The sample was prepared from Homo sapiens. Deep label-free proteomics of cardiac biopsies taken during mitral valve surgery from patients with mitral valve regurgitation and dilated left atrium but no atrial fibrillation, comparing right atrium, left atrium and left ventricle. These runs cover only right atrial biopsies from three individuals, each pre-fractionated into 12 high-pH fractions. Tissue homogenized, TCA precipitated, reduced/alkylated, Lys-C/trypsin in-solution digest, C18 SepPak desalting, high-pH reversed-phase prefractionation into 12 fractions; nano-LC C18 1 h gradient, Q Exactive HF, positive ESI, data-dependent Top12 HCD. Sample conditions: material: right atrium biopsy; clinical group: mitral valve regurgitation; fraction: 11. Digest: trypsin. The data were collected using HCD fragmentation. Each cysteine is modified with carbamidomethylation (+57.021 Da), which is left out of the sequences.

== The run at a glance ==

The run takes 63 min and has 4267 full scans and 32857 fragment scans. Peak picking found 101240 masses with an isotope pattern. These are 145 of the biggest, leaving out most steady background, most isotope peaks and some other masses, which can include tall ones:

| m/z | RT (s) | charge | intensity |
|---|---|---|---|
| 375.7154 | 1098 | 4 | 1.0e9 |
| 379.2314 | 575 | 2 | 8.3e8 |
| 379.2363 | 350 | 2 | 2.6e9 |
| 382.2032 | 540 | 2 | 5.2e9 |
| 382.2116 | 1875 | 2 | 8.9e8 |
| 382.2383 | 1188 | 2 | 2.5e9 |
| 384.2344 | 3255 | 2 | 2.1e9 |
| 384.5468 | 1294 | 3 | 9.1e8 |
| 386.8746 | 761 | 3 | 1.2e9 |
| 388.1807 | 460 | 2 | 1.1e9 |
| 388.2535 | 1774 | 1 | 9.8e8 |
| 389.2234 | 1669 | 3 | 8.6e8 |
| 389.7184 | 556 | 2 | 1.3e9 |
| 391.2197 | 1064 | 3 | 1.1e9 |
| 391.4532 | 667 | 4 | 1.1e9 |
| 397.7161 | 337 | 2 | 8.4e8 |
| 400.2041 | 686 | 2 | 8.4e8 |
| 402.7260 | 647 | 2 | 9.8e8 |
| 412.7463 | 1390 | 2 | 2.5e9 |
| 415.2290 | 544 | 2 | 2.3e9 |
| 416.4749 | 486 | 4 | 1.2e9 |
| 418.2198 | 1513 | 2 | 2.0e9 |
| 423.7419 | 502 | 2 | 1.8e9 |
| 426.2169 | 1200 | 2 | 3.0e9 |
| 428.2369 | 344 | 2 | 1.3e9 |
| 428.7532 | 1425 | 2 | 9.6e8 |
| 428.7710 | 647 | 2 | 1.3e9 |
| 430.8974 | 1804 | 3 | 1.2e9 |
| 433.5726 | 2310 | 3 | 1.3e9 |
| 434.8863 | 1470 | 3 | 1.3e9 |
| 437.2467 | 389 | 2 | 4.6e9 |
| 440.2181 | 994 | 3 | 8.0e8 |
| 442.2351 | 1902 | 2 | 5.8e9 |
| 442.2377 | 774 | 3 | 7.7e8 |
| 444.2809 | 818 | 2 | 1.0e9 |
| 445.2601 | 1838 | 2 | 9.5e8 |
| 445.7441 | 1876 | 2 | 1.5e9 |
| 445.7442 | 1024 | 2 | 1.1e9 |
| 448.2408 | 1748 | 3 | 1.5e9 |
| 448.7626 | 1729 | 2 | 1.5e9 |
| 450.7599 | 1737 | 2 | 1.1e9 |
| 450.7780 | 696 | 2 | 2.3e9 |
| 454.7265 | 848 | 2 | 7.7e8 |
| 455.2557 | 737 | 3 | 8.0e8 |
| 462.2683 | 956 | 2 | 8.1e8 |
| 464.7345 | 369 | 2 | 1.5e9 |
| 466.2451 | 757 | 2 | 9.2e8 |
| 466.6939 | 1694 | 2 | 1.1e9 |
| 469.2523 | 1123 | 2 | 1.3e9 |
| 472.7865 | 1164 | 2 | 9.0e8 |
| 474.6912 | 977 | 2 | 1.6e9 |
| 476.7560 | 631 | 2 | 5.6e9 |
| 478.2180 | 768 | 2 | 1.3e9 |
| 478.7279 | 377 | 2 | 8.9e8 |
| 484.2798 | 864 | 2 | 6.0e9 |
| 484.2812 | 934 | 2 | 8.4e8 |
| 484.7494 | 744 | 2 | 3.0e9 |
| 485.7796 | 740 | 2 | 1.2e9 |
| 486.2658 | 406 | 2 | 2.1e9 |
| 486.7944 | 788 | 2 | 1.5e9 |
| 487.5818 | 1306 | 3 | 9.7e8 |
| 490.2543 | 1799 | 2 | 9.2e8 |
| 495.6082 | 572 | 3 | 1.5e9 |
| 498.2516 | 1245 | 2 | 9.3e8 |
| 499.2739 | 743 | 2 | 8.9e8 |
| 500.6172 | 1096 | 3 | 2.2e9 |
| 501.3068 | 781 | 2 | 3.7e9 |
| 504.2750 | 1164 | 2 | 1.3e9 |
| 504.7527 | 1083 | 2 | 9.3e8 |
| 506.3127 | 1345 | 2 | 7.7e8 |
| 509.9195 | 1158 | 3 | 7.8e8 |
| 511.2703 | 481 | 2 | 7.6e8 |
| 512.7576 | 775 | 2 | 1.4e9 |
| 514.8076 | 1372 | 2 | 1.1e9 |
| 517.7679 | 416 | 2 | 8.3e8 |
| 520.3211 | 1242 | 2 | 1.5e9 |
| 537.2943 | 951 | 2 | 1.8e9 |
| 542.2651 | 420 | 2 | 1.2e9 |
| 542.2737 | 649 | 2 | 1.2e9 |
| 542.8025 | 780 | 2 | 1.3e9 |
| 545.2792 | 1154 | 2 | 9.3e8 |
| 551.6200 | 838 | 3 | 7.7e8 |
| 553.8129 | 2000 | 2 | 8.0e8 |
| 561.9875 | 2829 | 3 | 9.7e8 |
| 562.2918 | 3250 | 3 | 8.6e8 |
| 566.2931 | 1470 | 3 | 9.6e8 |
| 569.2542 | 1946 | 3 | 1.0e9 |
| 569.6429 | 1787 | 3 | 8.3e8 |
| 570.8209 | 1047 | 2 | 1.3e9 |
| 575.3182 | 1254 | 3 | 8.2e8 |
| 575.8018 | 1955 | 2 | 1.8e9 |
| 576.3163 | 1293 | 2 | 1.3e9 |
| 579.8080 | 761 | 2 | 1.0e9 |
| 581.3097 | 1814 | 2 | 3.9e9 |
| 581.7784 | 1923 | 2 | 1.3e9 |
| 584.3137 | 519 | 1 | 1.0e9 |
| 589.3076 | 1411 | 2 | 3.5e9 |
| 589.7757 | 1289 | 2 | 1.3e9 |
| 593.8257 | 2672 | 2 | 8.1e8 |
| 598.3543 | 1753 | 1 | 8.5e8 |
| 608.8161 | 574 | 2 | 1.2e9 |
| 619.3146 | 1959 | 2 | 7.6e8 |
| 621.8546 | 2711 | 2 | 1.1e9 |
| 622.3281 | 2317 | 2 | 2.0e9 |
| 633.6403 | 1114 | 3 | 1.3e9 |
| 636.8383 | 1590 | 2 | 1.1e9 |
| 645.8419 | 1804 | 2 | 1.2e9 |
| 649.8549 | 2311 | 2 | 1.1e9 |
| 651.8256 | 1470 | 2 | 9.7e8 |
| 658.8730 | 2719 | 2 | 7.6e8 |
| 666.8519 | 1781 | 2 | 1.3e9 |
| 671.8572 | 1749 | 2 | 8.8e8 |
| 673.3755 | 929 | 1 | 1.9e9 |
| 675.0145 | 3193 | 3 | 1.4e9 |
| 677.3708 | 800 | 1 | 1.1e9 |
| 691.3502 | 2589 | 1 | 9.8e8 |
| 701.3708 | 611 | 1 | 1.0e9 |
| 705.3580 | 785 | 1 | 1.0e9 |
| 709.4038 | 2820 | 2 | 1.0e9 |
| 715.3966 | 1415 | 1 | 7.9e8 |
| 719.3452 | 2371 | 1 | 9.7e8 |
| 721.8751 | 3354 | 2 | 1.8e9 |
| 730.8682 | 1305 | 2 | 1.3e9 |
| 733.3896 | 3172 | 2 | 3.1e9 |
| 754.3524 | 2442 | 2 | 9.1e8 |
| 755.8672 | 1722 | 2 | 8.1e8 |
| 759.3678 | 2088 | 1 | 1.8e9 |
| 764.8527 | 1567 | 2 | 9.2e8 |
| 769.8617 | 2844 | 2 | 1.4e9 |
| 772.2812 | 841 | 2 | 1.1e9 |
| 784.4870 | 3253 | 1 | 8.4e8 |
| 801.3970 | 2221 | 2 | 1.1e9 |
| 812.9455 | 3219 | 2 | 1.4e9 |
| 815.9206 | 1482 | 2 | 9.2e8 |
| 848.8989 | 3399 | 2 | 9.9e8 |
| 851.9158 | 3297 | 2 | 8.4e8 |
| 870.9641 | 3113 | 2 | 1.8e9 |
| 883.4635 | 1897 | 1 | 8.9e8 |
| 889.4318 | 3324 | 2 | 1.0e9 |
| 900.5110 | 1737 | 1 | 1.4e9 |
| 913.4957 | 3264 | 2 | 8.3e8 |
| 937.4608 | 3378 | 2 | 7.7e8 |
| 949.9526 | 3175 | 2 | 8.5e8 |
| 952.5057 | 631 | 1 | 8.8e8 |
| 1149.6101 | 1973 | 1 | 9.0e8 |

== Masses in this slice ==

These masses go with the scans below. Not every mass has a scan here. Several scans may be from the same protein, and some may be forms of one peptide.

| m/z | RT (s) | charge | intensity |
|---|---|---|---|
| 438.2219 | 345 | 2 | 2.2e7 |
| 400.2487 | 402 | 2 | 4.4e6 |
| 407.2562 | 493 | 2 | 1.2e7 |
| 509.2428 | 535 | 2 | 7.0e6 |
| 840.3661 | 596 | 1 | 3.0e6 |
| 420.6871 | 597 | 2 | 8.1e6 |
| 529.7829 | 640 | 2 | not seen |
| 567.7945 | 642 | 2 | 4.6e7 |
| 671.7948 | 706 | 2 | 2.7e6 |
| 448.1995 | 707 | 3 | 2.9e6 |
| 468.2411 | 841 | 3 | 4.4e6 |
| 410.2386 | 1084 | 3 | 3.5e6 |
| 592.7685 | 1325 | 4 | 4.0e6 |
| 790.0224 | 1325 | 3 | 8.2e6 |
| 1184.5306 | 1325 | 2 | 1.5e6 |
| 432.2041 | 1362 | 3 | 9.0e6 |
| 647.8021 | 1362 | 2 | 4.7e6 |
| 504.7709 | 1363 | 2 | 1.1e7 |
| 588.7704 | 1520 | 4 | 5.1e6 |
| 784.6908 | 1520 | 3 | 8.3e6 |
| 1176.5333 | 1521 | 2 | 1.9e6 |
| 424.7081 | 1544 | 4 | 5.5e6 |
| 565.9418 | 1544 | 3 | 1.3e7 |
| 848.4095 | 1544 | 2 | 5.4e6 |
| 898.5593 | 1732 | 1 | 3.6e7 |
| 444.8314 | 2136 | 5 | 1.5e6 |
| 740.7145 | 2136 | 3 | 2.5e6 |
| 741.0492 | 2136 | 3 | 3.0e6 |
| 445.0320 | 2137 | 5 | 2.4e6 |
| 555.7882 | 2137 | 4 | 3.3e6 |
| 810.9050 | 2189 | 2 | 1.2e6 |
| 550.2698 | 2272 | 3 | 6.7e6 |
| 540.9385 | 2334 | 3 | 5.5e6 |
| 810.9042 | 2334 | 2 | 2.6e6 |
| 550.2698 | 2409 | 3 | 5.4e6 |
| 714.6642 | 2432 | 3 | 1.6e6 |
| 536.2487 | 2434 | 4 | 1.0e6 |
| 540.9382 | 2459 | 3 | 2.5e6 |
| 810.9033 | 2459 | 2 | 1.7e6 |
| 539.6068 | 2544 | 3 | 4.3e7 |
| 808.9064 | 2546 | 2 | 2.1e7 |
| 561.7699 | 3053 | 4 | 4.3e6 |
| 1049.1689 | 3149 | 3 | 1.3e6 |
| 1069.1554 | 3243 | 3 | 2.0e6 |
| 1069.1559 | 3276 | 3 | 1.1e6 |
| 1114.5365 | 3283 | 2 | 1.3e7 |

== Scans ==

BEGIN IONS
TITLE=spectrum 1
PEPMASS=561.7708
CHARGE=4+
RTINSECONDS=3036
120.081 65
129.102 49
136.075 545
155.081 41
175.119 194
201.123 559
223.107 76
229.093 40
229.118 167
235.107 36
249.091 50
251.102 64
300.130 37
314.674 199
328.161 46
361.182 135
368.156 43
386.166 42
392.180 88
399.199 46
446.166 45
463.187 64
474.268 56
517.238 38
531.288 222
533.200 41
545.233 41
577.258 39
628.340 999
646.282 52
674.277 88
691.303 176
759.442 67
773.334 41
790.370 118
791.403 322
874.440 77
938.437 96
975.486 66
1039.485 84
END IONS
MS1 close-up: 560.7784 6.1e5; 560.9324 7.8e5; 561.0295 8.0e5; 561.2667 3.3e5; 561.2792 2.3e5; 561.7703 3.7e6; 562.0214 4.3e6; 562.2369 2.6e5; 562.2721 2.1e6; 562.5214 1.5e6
Peptide candidates:
1. DLYANNVLSGGTTM[Oxidation]YPGIADR, probability 99%
Source protein: Actin, alpha cardiac muscle 1 (ACTC1, P68032) (or a close relative)
What each peak is: y1 = 175.12; y3 = 361.18; y4 = 474.27; y5 = 531.29; y6 = 628.34; y6^2 = 314.67; y7 = 791.40; y8 = 938.44; y9 = 1039.49; b2 = 229.12; b3 = 392.18; b5 = 577.26; b6 = 691.30; b7 = 790.37; y8-CH4SO = 874.44; y9-CH4SO = 975.49; b6-NH3 = 674.28; a2 = 201.12; int(PG) = 155.08; int(NN) = 229.09; int(YA) = 235.11; int(TM[Oxidation]) = 249.09; int(ANN) = 300.13; int(NNV) = 328.16; int(ANNV) = 399.20; immonium Y = 136.08

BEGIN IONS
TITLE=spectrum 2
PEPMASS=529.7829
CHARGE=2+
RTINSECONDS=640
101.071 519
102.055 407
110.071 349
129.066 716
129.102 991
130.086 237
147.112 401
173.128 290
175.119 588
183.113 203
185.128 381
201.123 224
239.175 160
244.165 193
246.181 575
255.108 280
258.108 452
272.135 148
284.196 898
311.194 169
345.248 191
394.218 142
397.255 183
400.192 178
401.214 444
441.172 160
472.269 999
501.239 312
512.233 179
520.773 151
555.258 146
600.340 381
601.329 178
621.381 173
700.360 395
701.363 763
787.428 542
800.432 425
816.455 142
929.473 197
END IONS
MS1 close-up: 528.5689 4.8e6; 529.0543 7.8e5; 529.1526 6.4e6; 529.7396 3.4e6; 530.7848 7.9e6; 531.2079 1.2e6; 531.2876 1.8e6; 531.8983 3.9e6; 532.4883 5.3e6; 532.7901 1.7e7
Peptide candidates:
1. DRPETVVSR, probability 90%
Source protein: Leucine zipper protein 1 (LUZP1, Q86V48)
What each peak is: y1 = 175.12; y7 = 787.43; y7^2 = 394.22; y8^2 = 472.27; b2 = 272.14; b2-NH3 = 255.11; precursor-H2O^2 = 520.77; immonium E = 102.06

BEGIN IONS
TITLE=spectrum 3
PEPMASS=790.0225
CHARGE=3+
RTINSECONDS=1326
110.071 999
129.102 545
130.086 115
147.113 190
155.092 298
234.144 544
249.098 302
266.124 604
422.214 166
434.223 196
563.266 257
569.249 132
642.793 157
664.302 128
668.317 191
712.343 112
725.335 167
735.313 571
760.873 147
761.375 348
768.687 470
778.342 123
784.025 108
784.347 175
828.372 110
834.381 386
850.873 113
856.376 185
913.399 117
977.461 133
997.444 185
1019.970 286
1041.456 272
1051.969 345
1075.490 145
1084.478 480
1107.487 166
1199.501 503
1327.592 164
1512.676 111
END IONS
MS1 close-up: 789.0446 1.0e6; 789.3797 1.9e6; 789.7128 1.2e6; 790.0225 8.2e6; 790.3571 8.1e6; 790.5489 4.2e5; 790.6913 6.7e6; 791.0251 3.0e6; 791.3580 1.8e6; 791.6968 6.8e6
Peptide candidates:
1. HQGVM[Oxidation]VGMGQKDSYVGDEAQ[Deamidated]SK, probability 98%
Source protein: Actin, alpha cardiac muscle 1 (ACTC1, P68032) (or a close relative)
What each peak is: y1 = 147.11; y2 = 234.14; y4 = 434.22; y5 = 563.27; y7 = 735.31; y8 = 834.38; y9 = 997.44; y10 = 1084.48; y11 = 1199.50; y12 = 1327.59; y12^2 = 664.30; y14 = 1512.68; y16^2 = 850.87; y20^2 = 1051.97; b2 = 266.12; b4 = 422.21; b5 = 569.25; b6 = 668.32; b7 = 725.34; b8 = 856.38; b9 = 913.40; b10 = 1041.46; b12^2 = 642.79; y1-H2O = 129.10; y1-NH3 = 130.09; y20-CH4SO^2 = 1019.97; y21-NH3^2 = 1107.49; b2-NH3 = 249.10; b10-CH4SO = 977.46; precursor-CH4SO^3 = 768.69; precursor-NH3^3 = 784.35; immonium H = 110.07

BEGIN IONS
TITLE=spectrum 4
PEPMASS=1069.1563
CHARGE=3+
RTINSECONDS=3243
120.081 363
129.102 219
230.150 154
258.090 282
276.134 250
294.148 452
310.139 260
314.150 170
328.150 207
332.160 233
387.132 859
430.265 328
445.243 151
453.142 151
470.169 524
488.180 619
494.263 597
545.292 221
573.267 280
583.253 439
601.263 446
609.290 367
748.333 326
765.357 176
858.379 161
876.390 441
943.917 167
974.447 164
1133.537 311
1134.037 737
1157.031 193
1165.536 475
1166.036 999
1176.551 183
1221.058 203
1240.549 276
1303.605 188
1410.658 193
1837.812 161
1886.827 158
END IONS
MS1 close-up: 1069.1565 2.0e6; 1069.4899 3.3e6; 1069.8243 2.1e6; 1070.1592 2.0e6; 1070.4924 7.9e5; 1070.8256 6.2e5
Peptide candidates:
1. CPETLFQPSFIGMESAGIHETTYN[Deamidated]SIM[Oxidation]K, probability 90%
Source protein: Actin, alpha cardiac muscle 1 (ACTC1, P68032) (or a close relative)
What each peak is: y2 = 294.15; y4 = 494.26; y5 = 609.29; y8 = 974.45; y10 = 1240.55; y12 = 1410.66; y21^2 = 1165.54; b2 = 258.09; b3 = 387.13; b4 = 488.18; b5 = 601.26; b6 = 748.33; b7 = 876.39; y1-H2O = 129.10; y2-CH4SO = 230.15; y2-H2O = 276.13; y4-CH4SO = 430.27; y5-CH4SO = 545.29; y10-CH4SO = 1176.55; y21-CH4SO^2 = 1133.54; y21-NH3^2 = 1157.03; y22-NH3^2 = 1221.06; b4-H2O = 470.17; b5-H2O = 583.25; b7-H2O = 858.38; b11-NH3 = 1303.61; a5 = 573.27; int(PET-H2O) = 310.14; int(PSF-H2O) = 314.15; int(PET) = 328.15; int(PSF) = 332.16; int(PSFI) = 445.24; immonium F = 120.08; y21-CH4SO^2 13C = 1134.04; y21^2 13C = 1166.04

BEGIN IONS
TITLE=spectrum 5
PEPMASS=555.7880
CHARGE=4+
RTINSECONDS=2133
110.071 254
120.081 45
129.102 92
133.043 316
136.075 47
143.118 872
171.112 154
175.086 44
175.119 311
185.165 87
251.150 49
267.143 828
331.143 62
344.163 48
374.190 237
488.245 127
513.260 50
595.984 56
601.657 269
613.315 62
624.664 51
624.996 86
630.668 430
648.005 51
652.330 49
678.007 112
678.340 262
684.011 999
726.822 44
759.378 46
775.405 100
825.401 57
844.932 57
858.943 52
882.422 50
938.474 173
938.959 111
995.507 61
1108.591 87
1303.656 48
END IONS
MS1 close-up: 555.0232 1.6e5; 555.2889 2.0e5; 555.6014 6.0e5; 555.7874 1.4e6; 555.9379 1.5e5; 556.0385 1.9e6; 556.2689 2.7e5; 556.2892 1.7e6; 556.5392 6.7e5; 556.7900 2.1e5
Peptide candidates:
1. GLCSPRPNILHLDVDSRDR, probability 99%
Source protein: Integrin alpha-7 (ITGA7, Q13683)
What each peak is: y1 = 175.12; y4^2 = 267.14; y6^2 = 374.19; y8^2 = 488.25; y10^2 = 613.32; y13^2 = 775.41; y15^3 = 601.66; y16^3 = 630.67; y17^3 = 684.01; y17^4 = 513.26; b2 = 171.11; b3 = 331.14; b8 = 882.42; b9 = 995.51; b10 = 1108.59; a2 = 143.12; int(LH) = 251.15; immonium H = 110.07; immonium C(cam) = 133.04

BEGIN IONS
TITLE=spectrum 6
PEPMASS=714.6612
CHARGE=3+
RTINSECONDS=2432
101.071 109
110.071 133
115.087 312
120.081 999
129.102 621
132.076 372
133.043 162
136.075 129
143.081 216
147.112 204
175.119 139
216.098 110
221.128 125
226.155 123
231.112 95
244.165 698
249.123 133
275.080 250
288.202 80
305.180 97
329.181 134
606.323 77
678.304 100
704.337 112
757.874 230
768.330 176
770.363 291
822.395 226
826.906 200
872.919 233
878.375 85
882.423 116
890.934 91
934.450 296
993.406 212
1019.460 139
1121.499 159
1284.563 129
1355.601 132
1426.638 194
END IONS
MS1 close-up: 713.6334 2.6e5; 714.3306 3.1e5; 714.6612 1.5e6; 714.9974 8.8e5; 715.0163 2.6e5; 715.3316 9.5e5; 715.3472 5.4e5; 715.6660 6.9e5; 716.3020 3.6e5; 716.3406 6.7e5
Peptide candidates:
1. NCSQLIAAYKDFCEHGTK, probability 99%
Source protein: E3 ubiquitin-protein ligase HECTD1 (HECTD1, Q9ULT8)
What each peak is: y1 = 147.11; y3 = 305.18; y7 = 878.38; y8 = 993.41; y9 = 1121.50; y10 = 1284.56; y11 = 1355.60; y11^2 = 678.30; y12 = 1426.64; y13^2 = 770.36; y14^2 = 826.91; y15^2 = 890.93; y16^2 = 934.45; b2 = 275.08; y1-H2O = 129.10; y15-NH3^2 = 882.42; int(AA-CO) = 115.09; int(AA) = 143.08; int(SQ) = 216.10; int(SQL) = 329.18; immonium Q = 101.07; immonium H = 110.07; immonium F = 120.08; immonium C(cam) = 133.04; immonium Y = 136.08

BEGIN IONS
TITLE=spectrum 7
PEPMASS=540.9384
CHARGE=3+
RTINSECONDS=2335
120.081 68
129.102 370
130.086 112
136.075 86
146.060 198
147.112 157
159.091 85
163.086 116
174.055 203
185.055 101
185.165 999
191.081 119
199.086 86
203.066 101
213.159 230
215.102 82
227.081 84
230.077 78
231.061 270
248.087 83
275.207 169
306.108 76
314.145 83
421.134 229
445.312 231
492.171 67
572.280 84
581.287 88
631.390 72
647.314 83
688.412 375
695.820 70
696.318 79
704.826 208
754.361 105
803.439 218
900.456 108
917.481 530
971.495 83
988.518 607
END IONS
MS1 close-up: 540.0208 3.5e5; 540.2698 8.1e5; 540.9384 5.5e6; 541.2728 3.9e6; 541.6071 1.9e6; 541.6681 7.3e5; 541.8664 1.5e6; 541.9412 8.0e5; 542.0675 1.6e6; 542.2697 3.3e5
Peptide candidates:
1. IVDDW[Trp->Kynurenin]ANDGWGLKK, probability 85%
Source protein: Calnexin (CANX, P27824)
What each peak is: y1 = 147.11; y2 = 275.21; y4 = 445.31; y5 = 631.39; y6 = 688.41; y7 = 803.44; y8 = 917.48; y9 = 988.52; y11^2 = 647.31; y12^2 = 704.83; y13^2 = 754.36; b2 = 213.16; y1-H2O = 129.10; y1-NH3 = 130.09; y8-NH3 = 900.46; y9-NH3 = 971.50; y10-NH3^2 = 581.29; y12-H2O^2 = 695.82; y12-NH3^2 = 696.32; a2 = 185.17; int(DD-CO) = 203.07; int(VD) = 215.10; int(ND) = 230.08; int(DD) = 231.06; int(DW[Trp->Kynurenin]) = 306.11; int(DDW[Trp->Kynurenin]) = 421.13; int(DDW[Trp->Kynurenin]A) = 492.17; immonium W = 159.09

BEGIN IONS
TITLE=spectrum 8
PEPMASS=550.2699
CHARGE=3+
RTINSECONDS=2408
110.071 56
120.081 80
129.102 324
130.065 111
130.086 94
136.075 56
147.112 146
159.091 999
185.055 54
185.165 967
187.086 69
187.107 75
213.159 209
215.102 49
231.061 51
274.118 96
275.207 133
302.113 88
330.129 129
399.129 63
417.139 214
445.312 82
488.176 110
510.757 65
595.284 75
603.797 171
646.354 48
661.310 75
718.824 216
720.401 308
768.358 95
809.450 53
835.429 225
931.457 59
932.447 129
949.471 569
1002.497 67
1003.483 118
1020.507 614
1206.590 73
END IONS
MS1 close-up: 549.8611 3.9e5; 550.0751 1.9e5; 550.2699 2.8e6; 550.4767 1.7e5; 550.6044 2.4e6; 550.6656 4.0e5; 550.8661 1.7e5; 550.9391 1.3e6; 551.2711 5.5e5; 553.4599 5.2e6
Against scan 7, the neutral mass is about 27.99 Da heavier. Recurring here: that scan's b2, y1, y2 and y4. Moved by the same mass, divided by the ion's charge: that scan's y11^2 to 661.31, y12^2 to 718.82, y13^2 to 768.36.
Peptide candidates:
1. IVDDWANDGW[Dioxidation]GLKK, probability 90%
Source protein: Calnexin (CANX, P27824)
What each peak is: y1 = 147.11; y2 = 275.21; y4 = 445.31; y6 = 720.40; y7 = 835.43; y8 = 949.47; y9 = 1020.51; y9^2 = 510.76; y10 = 1206.59; y10^2 = 603.80; y11^2 = 661.31; y12^2 = 718.82; y13^2 = 768.36; b2 = 213.16; y1-H2O = 129.10; y1-NH3 = 130.09; y5-NH3 = 646.35; y8-H2O = 931.46; y8-NH3 = 932.45; y9-H2O = 1002.50; y9-NH3 = 1003.48; y10-NH3^2 = 595.28; a2 = 185.17; int(VD-CO) = 187.11; int(VD) = 215.10; int(DD) = 231.06; int(DW-CO) = 274.12; int(DW) = 302.11; int(VDD) = 330.13; int(DDW) = 417.14; int(DDWA) = 488.18; immonium W = 159.09

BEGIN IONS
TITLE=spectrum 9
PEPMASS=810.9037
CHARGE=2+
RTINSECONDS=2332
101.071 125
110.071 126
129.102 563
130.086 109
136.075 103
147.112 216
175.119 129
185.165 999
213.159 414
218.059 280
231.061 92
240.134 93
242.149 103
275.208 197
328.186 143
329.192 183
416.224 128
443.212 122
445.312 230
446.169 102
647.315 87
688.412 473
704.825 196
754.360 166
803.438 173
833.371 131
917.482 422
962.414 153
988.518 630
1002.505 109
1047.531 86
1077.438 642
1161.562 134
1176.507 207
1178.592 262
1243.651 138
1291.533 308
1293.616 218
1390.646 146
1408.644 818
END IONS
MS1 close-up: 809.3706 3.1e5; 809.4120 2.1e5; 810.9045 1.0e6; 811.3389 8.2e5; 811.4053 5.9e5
Same neutral mass as scan 7, at another charge and at about the same time. Recurring here: scan 7's y4, y6, y7, y8, y9, y11^2, y12^2 and y13^2.
Peptide candidates:
1. IVDDW[Trp->Kynurenin]ANDGWGLKK, probability 90%
Source protein: Calnexin (CANX, P27824)
What each peak is: y1 = 147.11; y2 = 275.21; y4 = 445.31; y6 = 688.41; y7 = 803.44; y8 = 917.48; y9 = 988.52; y10 = 1178.59; y11 = 1293.62; y11^2 = 647.32; y12 = 1408.64; y12^2 = 704.83; y13^2 = 754.36; b2 = 213.16; b3 = 328.19; b4 = 443.21; y1-H2O = 129.10; y1-NH3 = 130.09; y10-NH3 = 1161.56; y12-H2O = 1390.65; a2 = 185.17; int(DD) = 231.06

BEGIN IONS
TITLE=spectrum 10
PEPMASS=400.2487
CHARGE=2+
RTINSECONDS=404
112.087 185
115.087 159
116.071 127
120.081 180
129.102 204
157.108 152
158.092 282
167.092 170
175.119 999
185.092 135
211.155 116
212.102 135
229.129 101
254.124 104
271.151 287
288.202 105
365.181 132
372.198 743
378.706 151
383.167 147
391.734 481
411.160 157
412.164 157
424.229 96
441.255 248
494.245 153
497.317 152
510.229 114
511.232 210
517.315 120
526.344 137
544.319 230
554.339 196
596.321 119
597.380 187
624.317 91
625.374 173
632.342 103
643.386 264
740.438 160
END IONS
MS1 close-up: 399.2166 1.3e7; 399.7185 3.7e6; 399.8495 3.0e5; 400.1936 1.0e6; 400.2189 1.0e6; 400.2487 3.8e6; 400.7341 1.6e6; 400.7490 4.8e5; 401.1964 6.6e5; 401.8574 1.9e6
Peptide candidates:
1. RVANIAR, probability 55%
2. RVGGALAR, probability 45%
Source protein: E3 ubiquitin-protein ligase HECTD1 (HECTD1, Q9ULT8), if the peptide is right
What each peak is for the first candidate: y1 = 175.12; y5 = 544.32; y6 = 643.39; b4 = 441.26; b5 = 554.34; b6 = 625.37; y1-H2O = 157.11; y1-NH3 = 158.09; y2-NH3 = 229.13; b4-NH3 = 424.23; a5 = 526.34; a6 = 597.38; precursor-NH3^2 = 391.73; immonium R-NH3 = 112.09

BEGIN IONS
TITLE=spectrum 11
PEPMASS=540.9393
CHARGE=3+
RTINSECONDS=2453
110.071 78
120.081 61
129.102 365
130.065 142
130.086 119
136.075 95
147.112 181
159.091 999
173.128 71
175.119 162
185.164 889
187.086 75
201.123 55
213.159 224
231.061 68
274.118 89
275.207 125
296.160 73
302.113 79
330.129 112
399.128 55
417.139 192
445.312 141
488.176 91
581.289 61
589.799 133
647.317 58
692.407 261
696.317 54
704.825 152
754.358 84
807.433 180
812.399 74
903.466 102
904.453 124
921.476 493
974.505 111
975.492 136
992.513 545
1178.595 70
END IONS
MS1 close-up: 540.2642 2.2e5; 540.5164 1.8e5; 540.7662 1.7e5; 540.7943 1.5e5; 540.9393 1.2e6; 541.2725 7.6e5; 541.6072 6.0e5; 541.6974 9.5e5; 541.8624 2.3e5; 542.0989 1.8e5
Same precursor as scan 7, but 2 min later. A modification may sit on another residue here, which would move the fragments between the two sites. Shared peaks include scan 7's b2, y1, y2, y4, y11^2, y12^2 and y13^2.
Peptide candidates:
1. IVDDWANDGW[Trp->Kynurenin]GLKK, probability 90%
Source protein: Calnexin (CANX, P27824)
What each peak is: y1 = 147.11; y2 = 275.21; y4 = 445.31; y6 = 692.41; y7 = 807.43; y8 = 921.48; y9 = 992.51; y10 = 1178.60; y10^2 = 589.80; y11^2 = 647.32; y12^2 = 704.83; y13^2 = 754.36; b2 = 213.16; y1-H2O = 129.10; y1-NH3 = 130.09; y8-H2O = 903.47; y8-NH3 = 904.45; y9-H2O = 974.51; y9-NH3 = 975.49; y10-NH3^2 = 581.29; y12-NH3^2 = 696.32; a2 = 185.16; int(DD) = 231.06; int(DW-CO) = 274.12; int(DW) = 302.11; int(VDD) = 330.13; int(DDW) = 417.14; int(DDWA) = 488.18; immonium W = 159.09

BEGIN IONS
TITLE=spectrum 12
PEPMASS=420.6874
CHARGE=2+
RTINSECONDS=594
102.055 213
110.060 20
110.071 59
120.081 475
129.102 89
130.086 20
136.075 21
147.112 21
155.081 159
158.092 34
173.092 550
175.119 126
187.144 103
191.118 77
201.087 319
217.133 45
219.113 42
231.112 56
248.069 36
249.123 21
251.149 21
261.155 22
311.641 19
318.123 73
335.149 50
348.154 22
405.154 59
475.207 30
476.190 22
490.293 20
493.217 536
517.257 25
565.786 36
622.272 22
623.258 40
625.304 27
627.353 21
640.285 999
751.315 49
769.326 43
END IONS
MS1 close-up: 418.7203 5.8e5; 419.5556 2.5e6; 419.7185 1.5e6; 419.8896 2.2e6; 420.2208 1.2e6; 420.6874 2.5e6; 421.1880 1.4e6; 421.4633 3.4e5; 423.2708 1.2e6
Peptide candidates:
1. AEFASCR, probability 99%
Source protein: VPS35 endosomal protein-sorting factor-like (VPS35L, Q7Z3J2)
What each peak is: y1 = 175.12; y2 = 335.15; y4 = 493.22; y5 = 640.29; y6 = 769.33; b2 = 201.09; b3 = 348.15; y1-NH3 = 158.09; y2-NH3 = 318.12; y3-NH3 = 405.15; y4-H2O = 475.21; y4-NH3 = 476.19; y5-H2O = 622.27; y5-NH3 = 623.26; y5-H2O^2 = 311.64; y6-H2O = 751.32; a2 = 173.09; int(FA-CO) = 191.12; int(FA) = 219.11; int(SC) = 248.07; immonium E = 102.06; immonium F = 120.08

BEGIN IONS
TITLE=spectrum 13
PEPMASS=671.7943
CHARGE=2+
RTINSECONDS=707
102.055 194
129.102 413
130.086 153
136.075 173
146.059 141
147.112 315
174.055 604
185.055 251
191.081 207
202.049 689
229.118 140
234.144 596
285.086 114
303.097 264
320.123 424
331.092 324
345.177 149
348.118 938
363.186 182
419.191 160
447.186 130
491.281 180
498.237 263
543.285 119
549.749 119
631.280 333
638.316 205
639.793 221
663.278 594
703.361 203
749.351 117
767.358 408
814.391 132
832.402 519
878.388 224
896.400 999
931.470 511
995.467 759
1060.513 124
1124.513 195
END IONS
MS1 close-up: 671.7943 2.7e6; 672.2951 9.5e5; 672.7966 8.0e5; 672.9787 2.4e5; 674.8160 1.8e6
Peptide candidates:
1. W[Dioxidation]EVEEM[Oxidation]KESK, probability 90%
Source protein: Calnexin (CANX, P27824)
What each peak is: y1 = 147.11; y2 = 234.14; y3 = 363.19; y4 = 491.28; y5 = 638.32; y6 = 767.36; y7 = 896.40; y8 = 995.47; y8^2 = 498.24; y9 = 1124.51; b2 = 348.12; b3 = 447.19; y1-H2O = 129.10; y1-NH3 = 130.09; y3-H2O = 345.18; y6-CH4SO = 703.36; y6-H2O = 749.35; y7-CH4SO = 832.40; y7-H2O = 878.39; y8-CH4SO = 931.47; y9-CH4SO = 1060.51; a1 = 191.08; a2 = 320.12; a3 = 419.19; precursor-CH4SO^2 = 639.79; precursor-NH3^2 = 663.28; int(EV) = 229.12; immonium E = 102.06

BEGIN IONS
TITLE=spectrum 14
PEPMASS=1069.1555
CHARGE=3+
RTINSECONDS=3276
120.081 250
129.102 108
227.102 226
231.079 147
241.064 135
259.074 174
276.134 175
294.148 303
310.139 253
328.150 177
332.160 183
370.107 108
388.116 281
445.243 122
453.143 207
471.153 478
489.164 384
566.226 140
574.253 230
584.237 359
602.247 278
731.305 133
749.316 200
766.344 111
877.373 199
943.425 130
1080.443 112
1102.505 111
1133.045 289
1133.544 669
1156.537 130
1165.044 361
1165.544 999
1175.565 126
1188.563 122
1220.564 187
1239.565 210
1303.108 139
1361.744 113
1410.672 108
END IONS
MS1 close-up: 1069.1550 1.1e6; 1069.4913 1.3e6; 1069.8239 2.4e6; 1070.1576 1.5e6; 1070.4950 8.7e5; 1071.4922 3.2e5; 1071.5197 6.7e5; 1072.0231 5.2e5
Peptide candidates: unidentified

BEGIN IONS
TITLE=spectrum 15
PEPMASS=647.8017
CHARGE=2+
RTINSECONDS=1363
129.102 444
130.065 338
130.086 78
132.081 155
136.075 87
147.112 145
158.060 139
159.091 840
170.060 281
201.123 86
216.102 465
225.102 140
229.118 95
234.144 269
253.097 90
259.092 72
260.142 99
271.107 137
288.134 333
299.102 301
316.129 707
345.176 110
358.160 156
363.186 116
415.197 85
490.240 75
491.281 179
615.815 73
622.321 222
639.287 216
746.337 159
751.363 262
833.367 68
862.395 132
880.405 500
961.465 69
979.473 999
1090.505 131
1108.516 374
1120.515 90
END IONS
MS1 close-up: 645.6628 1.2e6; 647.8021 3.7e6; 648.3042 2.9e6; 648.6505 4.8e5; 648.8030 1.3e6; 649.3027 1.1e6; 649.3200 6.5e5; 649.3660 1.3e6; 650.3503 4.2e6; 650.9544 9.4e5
Compared with scan 13, this peptide measures about 47.99 Da lighter. Recurring here: scan 13's y1, y2, y3 and y4.
Peptide candidates:
1. WEVEEMKESK, probability 99%
Source protein: Calnexin (CANX, P27824)
What each peak is: y1 = 147.11; y2 = 234.14; y3 = 363.19; y4 = 491.28; y5 = 622.32; y6 = 751.36; y7 = 880.41; y8 = 979.47; y8^2 = 490.24; y9 = 1108.52; b2 = 316.13; b3 = 415.20; y1-H2O = 129.10; y1-NH3 = 130.09; y3-H2O = 345.18; y7-H2O = 862.40; y8-H2O = 961.47; y9-H2O = 1090.51; a2 = 288.13; precursor-NH3^2 = 639.29; int(EV-CO) = 201.12; int(EV) = 229.12; int(EE) = 259.09; int(MK) = 260.14; int(EVE) = 358.16; immonium W = 159.09

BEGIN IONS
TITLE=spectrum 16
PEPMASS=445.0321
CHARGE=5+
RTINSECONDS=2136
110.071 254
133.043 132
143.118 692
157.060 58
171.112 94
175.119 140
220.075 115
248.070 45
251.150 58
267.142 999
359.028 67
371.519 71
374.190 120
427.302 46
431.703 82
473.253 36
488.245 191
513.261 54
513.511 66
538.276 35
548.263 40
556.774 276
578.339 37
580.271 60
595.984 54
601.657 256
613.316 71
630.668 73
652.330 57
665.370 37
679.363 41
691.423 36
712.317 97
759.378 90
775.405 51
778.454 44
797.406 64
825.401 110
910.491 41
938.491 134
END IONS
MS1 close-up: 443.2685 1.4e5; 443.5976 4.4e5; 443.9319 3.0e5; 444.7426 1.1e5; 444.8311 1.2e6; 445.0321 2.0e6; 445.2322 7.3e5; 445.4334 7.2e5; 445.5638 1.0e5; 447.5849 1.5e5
Peptide candidates:
1. GLCSPRPNILHLDVDSRDR at M+1, probability 99%
Source protein: Integrin alpha-7 (ITGA7, Q13683)
What each peak is: y1 = 175.12; y4^2 = 267.14; y6^2 = 374.19; y7^2 = 431.70; y8^2 = 488.25; y9^2 = 556.77; y9^3 = 371.52; y10^2 = 613.32; y13^2 = 775.41; y15^3 = 601.66; y16^3 = 630.67; b2 = 171.11; y9-NH3^2 = 548.26; a2 = 143.12; int(CS-CO) = 220.08; int(CS) = 248.07; int(LH) = 251.15; int(PRPNI) = 578.34; int(PRPNIL) = 691.42; immonium H = 110.07; immonium C(cam) = 133.04

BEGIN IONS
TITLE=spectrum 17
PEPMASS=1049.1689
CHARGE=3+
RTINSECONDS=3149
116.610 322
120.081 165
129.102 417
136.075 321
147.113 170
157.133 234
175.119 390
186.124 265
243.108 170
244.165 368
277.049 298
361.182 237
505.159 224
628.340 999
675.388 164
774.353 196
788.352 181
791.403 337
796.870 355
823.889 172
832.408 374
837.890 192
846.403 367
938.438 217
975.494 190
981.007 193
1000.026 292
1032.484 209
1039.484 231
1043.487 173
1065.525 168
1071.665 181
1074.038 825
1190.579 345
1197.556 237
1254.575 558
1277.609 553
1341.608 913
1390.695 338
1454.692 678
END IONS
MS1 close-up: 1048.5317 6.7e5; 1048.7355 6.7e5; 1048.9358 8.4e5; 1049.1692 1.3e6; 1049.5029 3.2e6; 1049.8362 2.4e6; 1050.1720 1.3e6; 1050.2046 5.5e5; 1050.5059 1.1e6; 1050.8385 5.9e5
Peptide candidates: no reliable match

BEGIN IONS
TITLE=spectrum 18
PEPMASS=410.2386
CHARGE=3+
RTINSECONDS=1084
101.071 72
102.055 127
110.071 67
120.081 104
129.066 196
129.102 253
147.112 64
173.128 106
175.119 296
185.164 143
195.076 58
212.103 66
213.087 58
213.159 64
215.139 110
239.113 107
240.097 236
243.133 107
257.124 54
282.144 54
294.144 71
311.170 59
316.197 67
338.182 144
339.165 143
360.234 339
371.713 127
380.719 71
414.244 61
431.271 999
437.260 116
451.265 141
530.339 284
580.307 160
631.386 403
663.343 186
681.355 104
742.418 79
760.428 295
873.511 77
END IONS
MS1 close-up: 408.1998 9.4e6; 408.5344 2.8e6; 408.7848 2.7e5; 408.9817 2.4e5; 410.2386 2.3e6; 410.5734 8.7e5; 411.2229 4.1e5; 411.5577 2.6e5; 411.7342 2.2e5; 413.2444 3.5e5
Peptide candidates:
1. QQVLETVAGKR, probability 99%
Source protein: Vascular endothelial growth factor receptor 1 (FLT1, P17948)
What each peak is: y1 = 175.12; y3 = 360.23; y4 = 431.27; y5 = 530.34; y6 = 631.39; y6^2 = 316.20; y7 = 760.43; y7^2 = 380.72; y8 = 873.51; y8^2 = 437.26; b2 = 257.12; y4-NH3 = 414.24; y7-H2O = 742.42; y7-H2O^2 = 371.71; b2-H2O = 239.11; b2-NH3 = 240.10; b3-H2O = 338.18; b3-NH3 = 339.17; b4-H2O = 451.27; b5-H2O = 580.31; b6-H2O = 681.36; a1 = 101.07; int(AG) = 129.07; int(VL-CO) = 185.16; int(VL) = 213.16; int(LE-CO) = 215.14; int(LE) = 243.13; immonium E = 102.06

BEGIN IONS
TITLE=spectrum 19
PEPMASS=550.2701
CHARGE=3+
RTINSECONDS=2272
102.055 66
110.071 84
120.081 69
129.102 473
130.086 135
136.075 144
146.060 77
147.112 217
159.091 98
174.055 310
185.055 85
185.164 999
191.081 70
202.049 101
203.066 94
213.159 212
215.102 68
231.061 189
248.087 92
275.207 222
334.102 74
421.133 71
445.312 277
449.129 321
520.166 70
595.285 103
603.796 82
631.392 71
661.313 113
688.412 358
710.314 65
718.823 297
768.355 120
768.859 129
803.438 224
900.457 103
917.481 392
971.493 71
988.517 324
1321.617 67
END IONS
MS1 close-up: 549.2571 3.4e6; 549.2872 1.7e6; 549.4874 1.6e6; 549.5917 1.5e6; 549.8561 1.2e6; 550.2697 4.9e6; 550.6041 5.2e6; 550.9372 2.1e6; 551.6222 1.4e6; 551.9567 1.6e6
The same precursor as scan 8, but 2 min earlier. A modification may sit on another residue here, which would move the fragments between the two sites. Shared peaks include that scan's b2, y1, y2, y4, y10^2, y11^2, y12^2 and y13^2.
Peptide candidates:
1. IVDDW[Dioxidation]ANDGWGLKK, probability 90%
Source protein: Calnexin (CANX, P27824)
What each peak is: y1 = 147.11; y2 = 275.21; y4 = 445.31; y5 = 631.39; y6 = 688.41; y7 = 803.44; y8 = 917.48; y9 = 988.52; y10^2 = 603.80; y11 = 1321.62; y11^2 = 661.31; y12^2 = 718.82; y13^2 = 768.36; b2 = 213.16; y1-H2O = 129.10; y1-NH3 = 130.09; y8-NH3 = 900.46; y9-NH3 = 971.49; y10-NH3^2 = 595.29; y12-NH3^2 = 710.31; a2 = 185.16; int(DD-CO) = 203.07; int(VD) = 215.10; int(DD) = 231.06; int(DW[Dioxidation]) = 334.10; int(DDW[Dioxidation]) = 449.13; int(DDW[Dioxidation]A) = 520.17; immonium W = 159.09; y13^2 13C = 768.86

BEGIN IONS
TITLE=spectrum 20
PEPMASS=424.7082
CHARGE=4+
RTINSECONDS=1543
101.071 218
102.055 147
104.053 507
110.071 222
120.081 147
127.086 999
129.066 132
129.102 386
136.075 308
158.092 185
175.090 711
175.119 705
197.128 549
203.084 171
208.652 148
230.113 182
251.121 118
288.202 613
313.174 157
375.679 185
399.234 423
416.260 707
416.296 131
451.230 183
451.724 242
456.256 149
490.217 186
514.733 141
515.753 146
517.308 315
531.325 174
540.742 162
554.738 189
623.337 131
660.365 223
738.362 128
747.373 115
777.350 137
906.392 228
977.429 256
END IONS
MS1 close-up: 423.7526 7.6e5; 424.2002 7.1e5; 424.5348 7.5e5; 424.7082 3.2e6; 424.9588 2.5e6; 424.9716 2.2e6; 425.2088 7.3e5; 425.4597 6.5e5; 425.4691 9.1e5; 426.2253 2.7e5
Peptide candidates:
1. AMDDKRFDEATQLR, probability 99%
Source protein: ATP-dependent 6-phosphofructokinase, liver type (PFKL, P17858)
What each peak is: y1 = 175.12; y2 = 288.20; y3 = 416.26; y4 = 517.31; y12^2 = 747.37; b2 = 203.08; b8^2 = 490.22; b9^2 = 554.74; y1-NH3 = 158.09; y3-NH3 = 399.23; y10-H2O^2 = 623.34; y12-H2O^2 = 738.36; a2 = 175.09; int(TQ) = 230.11; immonium Q = 101.07; immonium E = 102.06; immonium M = 104.05; immonium F = 120.08

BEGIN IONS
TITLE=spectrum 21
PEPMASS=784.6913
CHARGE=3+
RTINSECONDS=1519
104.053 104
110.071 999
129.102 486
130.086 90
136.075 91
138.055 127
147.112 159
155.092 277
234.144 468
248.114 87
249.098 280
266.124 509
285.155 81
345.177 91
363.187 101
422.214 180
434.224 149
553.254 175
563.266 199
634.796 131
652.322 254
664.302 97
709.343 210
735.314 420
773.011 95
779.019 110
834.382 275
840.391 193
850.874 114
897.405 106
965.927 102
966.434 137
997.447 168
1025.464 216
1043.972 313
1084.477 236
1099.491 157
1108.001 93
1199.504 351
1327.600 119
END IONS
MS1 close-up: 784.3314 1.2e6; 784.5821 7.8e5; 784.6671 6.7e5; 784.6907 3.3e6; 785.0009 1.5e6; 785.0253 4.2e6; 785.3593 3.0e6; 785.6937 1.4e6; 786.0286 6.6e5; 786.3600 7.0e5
Relative to scan 3, the neutral mass is about 15.99 Da lighter. The peaks in common include scan 3's y7, y8, y9, y10, y11, y12, y12^2 and y16^2. Moved by the same mass: that scan's b5 to 553.25, b6 to 652.32, b7 to 709.34, b8 to 840.39, b9 to 897.41.
Peptide candidates:
1. HQGVMVGMGQKDSYVGDEAQ[Deamidated]SK, probability 99%
Source protein: Actin, alpha cardiac muscle 1 (ACTC1, P68032) (or a close relative)
What each peak is: y1 = 147.11; y2 = 234.14; y3 = 363.19; y4 = 434.22; y5 = 563.27; y7 = 735.31; y8 = 834.38; y9 = 997.45; y10 = 1084.48; y11 = 1199.50; y12 = 1327.60; y12^2 = 664.30; y16^2 = 850.87; y18^2 = 965.93; y20^2 = 1043.97; y21^2 = 1108.00; b2 = 266.12; b4 = 422.21; b5 = 553.25; b6 = 652.32; b7 = 709.34; b8 = 840.39; b9 = 897.41; b10 = 1025.46; b12^2 = 634.80; y1-H2O = 129.10; y1-NH3 = 130.09; y3-H2O = 345.18; y21-NH3^2 = 1099.49; b2-H2O = 248.11; b2-NH3 = 249.10; precursor-NH3^3 = 779.02; int(QGV) = 285.16; immonium M = 104.05; immonium H = 110.07; immonium Y = 136.08; y18^2 13C = 966.43

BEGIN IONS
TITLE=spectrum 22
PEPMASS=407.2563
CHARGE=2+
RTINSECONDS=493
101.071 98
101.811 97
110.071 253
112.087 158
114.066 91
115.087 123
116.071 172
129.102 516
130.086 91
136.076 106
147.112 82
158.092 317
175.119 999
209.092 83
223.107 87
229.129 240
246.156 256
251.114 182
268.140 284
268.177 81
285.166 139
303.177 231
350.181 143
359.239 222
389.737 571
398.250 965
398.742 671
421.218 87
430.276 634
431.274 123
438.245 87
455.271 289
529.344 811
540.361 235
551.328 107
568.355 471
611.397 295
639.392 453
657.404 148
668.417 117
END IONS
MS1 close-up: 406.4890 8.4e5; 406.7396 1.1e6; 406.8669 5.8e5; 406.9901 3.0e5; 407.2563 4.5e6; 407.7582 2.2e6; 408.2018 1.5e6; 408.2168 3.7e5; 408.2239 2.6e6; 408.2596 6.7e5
Peptide candidates:
1. QRVAIAR, probability 99%
Source protein: ATP-binding cassette sub-family B member 6 (ABCB6, Q9NP58) (or a close relative)
What each peak is: y1 = 175.12; y2 = 246.16; y3 = 359.24; y4 = 430.28; y5 = 529.34; b2 = 285.17; b4 = 455.27; b5 = 568.36; b6 = 639.39; y1-NH3 = 158.09; y2-NH3 = 229.13; y6-NH3 = 668.42; b2-NH3 = 268.14; b4-NH3 = 438.25; b5-NH3 = 551.33; a1 = 101.07; a5 = 540.36; a6 = 611.40; precursor-H2O^2 = 398.25; precursor-NH3^2 = 398.74; immonium R-NH3 = 112.09

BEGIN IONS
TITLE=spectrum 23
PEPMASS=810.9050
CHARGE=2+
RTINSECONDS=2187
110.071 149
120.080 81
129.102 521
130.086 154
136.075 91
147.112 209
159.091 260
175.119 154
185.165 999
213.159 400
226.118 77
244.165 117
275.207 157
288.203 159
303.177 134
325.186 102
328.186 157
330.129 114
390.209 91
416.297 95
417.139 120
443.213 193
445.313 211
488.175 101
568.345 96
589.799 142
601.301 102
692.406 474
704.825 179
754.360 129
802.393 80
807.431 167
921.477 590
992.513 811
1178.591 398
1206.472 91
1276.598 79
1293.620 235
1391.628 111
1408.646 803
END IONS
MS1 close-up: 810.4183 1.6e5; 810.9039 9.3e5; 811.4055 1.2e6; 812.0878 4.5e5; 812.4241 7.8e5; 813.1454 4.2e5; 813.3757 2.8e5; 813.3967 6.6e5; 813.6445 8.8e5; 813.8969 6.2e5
Same neutral mass as scan 11, at another charge, but 4 min earlier. The peaks in common include scan 11's y6, y7, y8, y9, y10, y10^2, y12^2 and y13^2.
Peptide candidates:
1. IVDDWANDGW[Trp->Kynurenin]GLKK, probability 90%
Source protein: Calnexin (CANX, P27824)
What each peak is: y1 = 147.11; y2 = 275.21; y4 = 445.31; y6 = 692.41; y7 = 807.43; y8 = 921.48; y9 = 992.51; y10 = 1178.59; y10^2 = 589.80; y11 = 1293.62; y12 = 1408.65; y12^2 = 704.83; y13^2 = 754.36; b2 = 213.16; b3 = 328.19; b4 = 443.21; y1-H2O = 129.10; y1-NH3 = 130.09; y11-NH3 = 1276.60; y12-NH3 = 1391.63; a2 = 185.17; precursor-NH3^2 = 802.39; int(VDD) = 330.13; int(DDW) = 417.14; int(DDWA) = 488.18; immonium W = 159.09

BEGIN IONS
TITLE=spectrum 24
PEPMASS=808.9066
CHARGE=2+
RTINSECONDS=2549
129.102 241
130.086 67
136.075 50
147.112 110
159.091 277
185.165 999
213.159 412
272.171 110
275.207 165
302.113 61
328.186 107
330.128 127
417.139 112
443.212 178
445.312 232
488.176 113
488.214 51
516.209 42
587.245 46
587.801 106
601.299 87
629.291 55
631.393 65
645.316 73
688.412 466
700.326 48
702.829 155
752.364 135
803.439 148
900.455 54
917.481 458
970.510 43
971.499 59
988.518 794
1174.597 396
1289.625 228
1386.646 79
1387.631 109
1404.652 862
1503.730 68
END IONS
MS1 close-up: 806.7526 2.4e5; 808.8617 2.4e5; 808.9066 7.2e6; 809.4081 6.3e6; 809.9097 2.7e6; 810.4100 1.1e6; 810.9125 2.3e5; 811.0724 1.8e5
Against scan 9, the neutral mass is about 3.99 Da lighter. The peaks in common include scan 9's b4, y1, y2, y4, y6, y7, y8 and y9. Moved by the same mass, divided by the ion's charge: that scan's y10 to 1174.60, y11 to 1289.63, y11^2 to 645.32, y12 to 1404.65, y12^2 to 702.83.
Peptide candidates:
1. IVDDWANDGWGLKK, probability 99%
Source protein: Calnexin (CANX, P27824)
What each peak is: y1 = 147.11; y2 = 275.21; y4 = 445.31; y5 = 631.39; y6 = 688.41; y7 = 803.44; y8 = 917.48; y9 = 988.52; y10 = 1174.60; y10^2 = 587.80; y11 = 1289.63; y11^2 = 645.32; y12 = 1404.65; y12^2 = 702.83; y13 = 1503.73; y13^2 = 752.36; b2 = 213.16; b3 = 328.19; b4 = 443.21; b5 = 629.29; b6 = 700.33; y1-H2O = 129.10; y1-NH3 = 130.09; y8-NH3 = 900.46; y9-H2O = 970.51; y9-NH3 = 971.50; y12-H2O = 1386.65; y12-NH3 = 1387.63; a2 = 185.17; a5 = 601.30; int(DW) = 302.11; int(VDD) = 330.13; int(DDW) = 417.14; int(DDWA) = 488.18; int(VDDW) = 516.21; immonium W = 159.09

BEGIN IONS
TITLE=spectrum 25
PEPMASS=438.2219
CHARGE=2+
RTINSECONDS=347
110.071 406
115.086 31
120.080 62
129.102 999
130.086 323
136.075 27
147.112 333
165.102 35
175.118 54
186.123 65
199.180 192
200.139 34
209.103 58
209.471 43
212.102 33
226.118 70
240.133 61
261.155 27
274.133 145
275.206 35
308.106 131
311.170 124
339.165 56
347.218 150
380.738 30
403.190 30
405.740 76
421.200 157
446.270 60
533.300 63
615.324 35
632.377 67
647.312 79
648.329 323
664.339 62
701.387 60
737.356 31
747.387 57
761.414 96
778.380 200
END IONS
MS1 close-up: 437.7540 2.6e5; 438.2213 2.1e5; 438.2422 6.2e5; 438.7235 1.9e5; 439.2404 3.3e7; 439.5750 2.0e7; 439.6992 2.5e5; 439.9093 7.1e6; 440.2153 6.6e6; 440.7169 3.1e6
Peptide candidates:
1. PNW[Dioxidation]GGGKK, probability 90%
Source protein: Cysteine and glycine-rich protein 1 (CSRP1, P21291)
What each peak is: y1 = 147.11; y2 = 275.21; y5 = 446.27; y6 = 664.34; y7 = 778.38; b2 = 212.10; y1-H2O = 129.10; y1-NH3 = 130.09; y6-NH3 = 647.31

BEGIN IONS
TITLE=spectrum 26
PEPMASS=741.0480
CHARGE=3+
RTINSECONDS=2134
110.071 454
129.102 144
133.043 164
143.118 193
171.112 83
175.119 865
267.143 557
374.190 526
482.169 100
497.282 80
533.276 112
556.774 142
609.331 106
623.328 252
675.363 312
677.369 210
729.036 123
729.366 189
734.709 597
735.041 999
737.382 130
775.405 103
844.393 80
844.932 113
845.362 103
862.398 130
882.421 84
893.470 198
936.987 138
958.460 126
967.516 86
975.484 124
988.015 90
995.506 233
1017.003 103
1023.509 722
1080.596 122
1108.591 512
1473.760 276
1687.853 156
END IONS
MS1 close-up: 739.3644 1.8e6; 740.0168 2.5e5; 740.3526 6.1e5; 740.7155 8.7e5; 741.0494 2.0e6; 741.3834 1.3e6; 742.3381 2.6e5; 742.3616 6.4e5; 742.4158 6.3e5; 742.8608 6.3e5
Peptide candidates:
1. GLCSPRPNILHLDVDSRDR at M+1, probability 99%
Source protein: Integrin alpha-7 (ITGA7, Q13683)
What each peak is: y1 = 175.12; y4 = 533.28; y4^2 = 267.14; y6^2 = 374.19; y7 = 862.40; y8 = 975.48; y9^2 = 556.77; y13^2 = 775.41; b2 = 171.11; b8 = 882.42; b9 = 995.51; b10 = 1108.59; b11^2 = 623.33; b13 = 1473.76; b13^2 = 737.38; b15 = 1687.85; b18^2 = 1023.51; y6-H2O = 729.37; y7-H2O = 844.39; y8-NH3 = 958.46; y15-NH3^2 = 893.47; y16-NH3^2 = 936.99; y17-NH3^2 = 1017.00; a2 = 143.12; a9 = 967.52; a10 = 1080.60; precursor-H2O^3 = 734.71; precursor-NH3^3 = 735.04; immonium H = 110.07; immonium C(cam) = 133.04

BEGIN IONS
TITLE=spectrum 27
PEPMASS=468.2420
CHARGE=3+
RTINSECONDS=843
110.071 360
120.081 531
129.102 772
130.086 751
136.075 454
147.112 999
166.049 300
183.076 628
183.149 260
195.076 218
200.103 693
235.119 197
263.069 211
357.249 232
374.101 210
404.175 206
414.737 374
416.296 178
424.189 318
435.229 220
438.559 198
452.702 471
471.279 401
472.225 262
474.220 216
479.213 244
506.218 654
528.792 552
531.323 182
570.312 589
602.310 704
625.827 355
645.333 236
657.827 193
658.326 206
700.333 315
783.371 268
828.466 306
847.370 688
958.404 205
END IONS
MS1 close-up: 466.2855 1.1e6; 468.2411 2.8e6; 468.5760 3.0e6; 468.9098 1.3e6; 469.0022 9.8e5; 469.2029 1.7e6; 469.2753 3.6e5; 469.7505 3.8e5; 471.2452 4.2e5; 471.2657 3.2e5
Peptide candidates:
1. AQM[Oxidation]DLSGRGNPIK, probability 99%
Source protein: Coagulation factor XIII A chain (F13A1, P00488)
What each peak is: y1 = 147.11; y3 = 357.25; y8 = 828.47; y8^2 = 414.74; y9^2 = 471.28; y10^2 = 528.79; y11^2 = 602.31; b2 = 200.10; y1-H2O = 129.10; y1-NH3 = 130.09; y11-CH4SO^2 = 570.31; y12-NH3^2 = 657.83; b2-NH3 = 183.08; y12-NH3^2 13C = 658.33

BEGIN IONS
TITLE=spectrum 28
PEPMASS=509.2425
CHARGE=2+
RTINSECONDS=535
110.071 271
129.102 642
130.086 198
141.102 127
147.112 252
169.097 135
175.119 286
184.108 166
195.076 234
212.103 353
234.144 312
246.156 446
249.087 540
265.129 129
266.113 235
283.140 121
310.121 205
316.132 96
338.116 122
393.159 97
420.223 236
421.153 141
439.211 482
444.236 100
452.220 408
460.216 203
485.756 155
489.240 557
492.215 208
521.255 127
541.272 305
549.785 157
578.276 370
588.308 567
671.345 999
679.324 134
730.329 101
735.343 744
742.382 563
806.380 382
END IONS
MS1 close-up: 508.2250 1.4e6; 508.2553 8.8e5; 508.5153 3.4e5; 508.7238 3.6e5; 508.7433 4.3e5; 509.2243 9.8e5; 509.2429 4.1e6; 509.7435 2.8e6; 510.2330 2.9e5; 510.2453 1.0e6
Peptide candidates:
1. NPAM[Oxidation]VNEAR, probability 99%
Source protein: Isoform 2 of Methylenetetrahydrofolate reductase (NADPH) (MTHFR, P42898-2)
What each peak is: y1 = 175.12; y2 = 246.16; y4 = 489.24; y5 = 588.31; y6 = 735.34; y7 = 806.38; y8^2 = 452.22; b2 = 212.10; b3 = 283.14; y6-CH4SO = 671.35; y7-CH4SO = 742.38; y8-CH4SO^2 = 420.22; b2-NH3 = 195.08; b3-H2O = 265.13; b3-NH3 = 266.11; a2 = 184.11; int(PAM[Oxidation]) = 316.13

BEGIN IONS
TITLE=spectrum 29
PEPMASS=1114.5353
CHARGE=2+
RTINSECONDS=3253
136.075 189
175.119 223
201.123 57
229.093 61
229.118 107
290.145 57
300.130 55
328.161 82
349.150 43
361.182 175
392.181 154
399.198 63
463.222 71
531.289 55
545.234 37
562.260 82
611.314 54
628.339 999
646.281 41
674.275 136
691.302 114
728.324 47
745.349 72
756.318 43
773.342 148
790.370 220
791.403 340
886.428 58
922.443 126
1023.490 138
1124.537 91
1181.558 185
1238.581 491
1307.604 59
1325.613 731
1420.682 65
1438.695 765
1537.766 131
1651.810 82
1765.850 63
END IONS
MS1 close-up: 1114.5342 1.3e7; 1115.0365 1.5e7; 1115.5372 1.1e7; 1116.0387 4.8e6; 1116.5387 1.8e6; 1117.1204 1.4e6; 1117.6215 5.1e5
Against scan 1, this peptide measures about 16.00 Da lighter. Recurring here: scan 1's b3, b6, b7, y1, y3, y5, y6 and y7. Moved by the same mass: that scan's y8 to 922.44, y9 to 1023.49.
Peptide candidates:
1. DLYANNVLSGGTTMYPGIADR, probability 99%
Source protein: Actin, alpha cardiac muscle 1 (ACTC1, P68032) (or a close relative)
What each peak is: y1 = 175.12; y2 = 290.15; y3 = 361.18; y5 = 531.29; y6 = 628.34; y7 = 791.40; y8 = 922.44; y9 = 1023.49; y10 = 1124.54; y11 = 1181.56; y12 = 1238.58; y13 = 1325.61; y14 = 1438.70; y15 = 1537.77; y16 = 1651.81; y17 = 1765.85; b2 = 229.12; b3 = 392.18; b4 = 463.22; b6 = 691.30; b7 = 790.37; y6-NH3 = 611.31; y13-H2O = 1307.60; y14-H2O = 1420.68; b6-NH3 = 674.28; b7-NH3 = 773.34; b8-NH3 = 886.43; a2 = 201.12; int(NN) = 229.09; int(ANN) = 300.13; int(NNV) = 328.16; int(YAN) = 349.15; int(ANNV) = 399.20; immonium Y = 136.08

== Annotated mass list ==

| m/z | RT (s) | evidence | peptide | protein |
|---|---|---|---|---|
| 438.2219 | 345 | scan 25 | PNW[Dioxidation]GGGKK | CSRP1 |
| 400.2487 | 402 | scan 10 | RVANIAR (uncertain) | HECTD1, if the peptide is right |
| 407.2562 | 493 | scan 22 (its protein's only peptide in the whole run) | QRVAIAR | ABCB6 (or a close relative) (rests on one peptide) |
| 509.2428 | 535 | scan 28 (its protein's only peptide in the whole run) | NPAM[Oxidation]VNEAR | MTHFR (rests on one peptide) |
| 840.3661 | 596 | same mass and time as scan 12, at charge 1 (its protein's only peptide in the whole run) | AEFASCR | VPS35L (rests on one peptide) |
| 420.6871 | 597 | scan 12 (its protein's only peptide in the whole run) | AEFASCR | VPS35L (rests on one peptide) |
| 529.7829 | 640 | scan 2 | DRPETVVSR | LUZP1 |
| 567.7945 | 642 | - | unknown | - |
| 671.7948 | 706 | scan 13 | W[Dioxidation]EVEEM[Oxidation]KESK | CANX |
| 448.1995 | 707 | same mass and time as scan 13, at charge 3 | W[Dioxidation]EVEEM[Oxidation]KESK | CANX |
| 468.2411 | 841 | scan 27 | AQM[Oxidation]DLSGRGNPIK | F13A1 |
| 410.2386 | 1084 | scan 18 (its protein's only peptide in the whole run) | QQVLETVAGKR | FLT1 (rests on one peptide) |
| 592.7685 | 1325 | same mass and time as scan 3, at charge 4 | HQGVM[Oxidation]VGMGQKDSYVGDEAQ[Deamidated]SK | ACTC1 (or a close relative) |
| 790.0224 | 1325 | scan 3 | HQGVM[Oxidation]VGMGQKDSYVGDEAQ[Deamidated]SK | ACTC1 (or a close relative) |
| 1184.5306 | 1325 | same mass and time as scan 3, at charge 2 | HQGVM[Oxidation]VGMGQKDSYVGDEAQ[Deamidated]SK | ACTC1 (or a close relative) |
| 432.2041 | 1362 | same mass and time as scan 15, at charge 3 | WEVEEMKESK | CANX |
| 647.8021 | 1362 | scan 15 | WEVEEMKESK | CANX |
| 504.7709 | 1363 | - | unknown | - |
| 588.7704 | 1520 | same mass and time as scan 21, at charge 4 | HQGVMVGMGQKDSYVGDEAQ[Deamidated]SK | ACTC1 (or a close relative) |
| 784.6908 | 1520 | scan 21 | HQGVMVGMGQKDSYVGDEAQ[Deamidated]SK | ACTC1 (or a close relative) |
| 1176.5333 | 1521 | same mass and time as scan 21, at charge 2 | HQGVMVGMGQKDSYVGDEAQ[Deamidated]SK | ACTC1 (or a close relative) |
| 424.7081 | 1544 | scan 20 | AMDDKRFDEATQLR | PFKL |
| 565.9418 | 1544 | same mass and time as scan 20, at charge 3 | AMDDKRFDEATQLR | PFKL |
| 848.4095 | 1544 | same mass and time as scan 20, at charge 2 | AMDDKRFDEATQLR | PFKL |
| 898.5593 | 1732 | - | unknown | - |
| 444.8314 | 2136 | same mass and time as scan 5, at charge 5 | GLCSPRPNILHLDVDSRDR | ITGA7 |
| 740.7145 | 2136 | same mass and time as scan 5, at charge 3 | GLCSPRPNILHLDVDSRDR | ITGA7 |
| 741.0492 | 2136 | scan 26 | GLCSPRPNILHLDVDSRDR at M+1 | ITGA7 |
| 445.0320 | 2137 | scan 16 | GLCSPRPNILHLDVDSRDR at M+1 | ITGA7 |
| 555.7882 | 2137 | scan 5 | GLCSPRPNILHLDVDSRDR | ITGA7 |
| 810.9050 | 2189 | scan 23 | IVDDWANDGW[Trp->Kynurenin]GLKK | CANX |
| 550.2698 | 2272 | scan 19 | IVDDW[Dioxidation]ANDGWGLKK | CANX |
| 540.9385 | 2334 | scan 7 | IVDDW[Trp->Kynurenin]ANDGWGLKK | CANX |
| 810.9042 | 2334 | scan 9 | IVDDW[Trp->Kynurenin]ANDGWGLKK | CANX |
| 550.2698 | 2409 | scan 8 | IVDDWANDGW[Dioxidation]GLKK | CANX |
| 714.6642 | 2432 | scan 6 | NCSQLIAAYKDFCEHGTK | HECTD1 |
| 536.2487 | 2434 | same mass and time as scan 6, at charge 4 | NCSQLIAAYKDFCEHGTK | HECTD1 |
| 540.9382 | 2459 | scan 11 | IVDDWANDGW[Trp->Kynurenin]GLKK | CANX |
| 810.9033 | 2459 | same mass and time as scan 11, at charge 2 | IVDDWANDGW[Trp->Kynurenin]GLKK | CANX |
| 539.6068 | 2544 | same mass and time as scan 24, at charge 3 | IVDDWANDGWGLKK | CANX |
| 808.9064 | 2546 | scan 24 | IVDDWANDGWGLKK | CANX |
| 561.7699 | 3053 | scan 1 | DLYANNVLSGGTTM[Oxidation]YPGIADR | ACTC1 (or a close relative) |
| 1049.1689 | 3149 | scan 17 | unknown | - |
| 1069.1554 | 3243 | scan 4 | CPETLFQPSFIGMESAGIHETTYN[Deamidated]SIM[Oxidation]K | ACTC1 (or a close relative) |
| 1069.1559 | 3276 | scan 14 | unknown | - |
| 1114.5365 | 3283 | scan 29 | DLYANNVLSGGTTMYPGIADR | ACTC1 (or a close relative) |

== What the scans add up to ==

- Scans 1, 3, 4, 21 and 29: 3 peptides of Actin, alpha cardiac muscle 1 (ACTC1, P68032). These scans cover residues 42-63, 259-286 and 294-314 of its 377 residues. Each could also come from a close relative.
- Scans 7, 8, 9, 11, 13, 15, 19, 23 and 24: 2 peptides of Calnexin (CANX, P27824). These scans cover residues 104-113 and 446-459 of its 592 residues.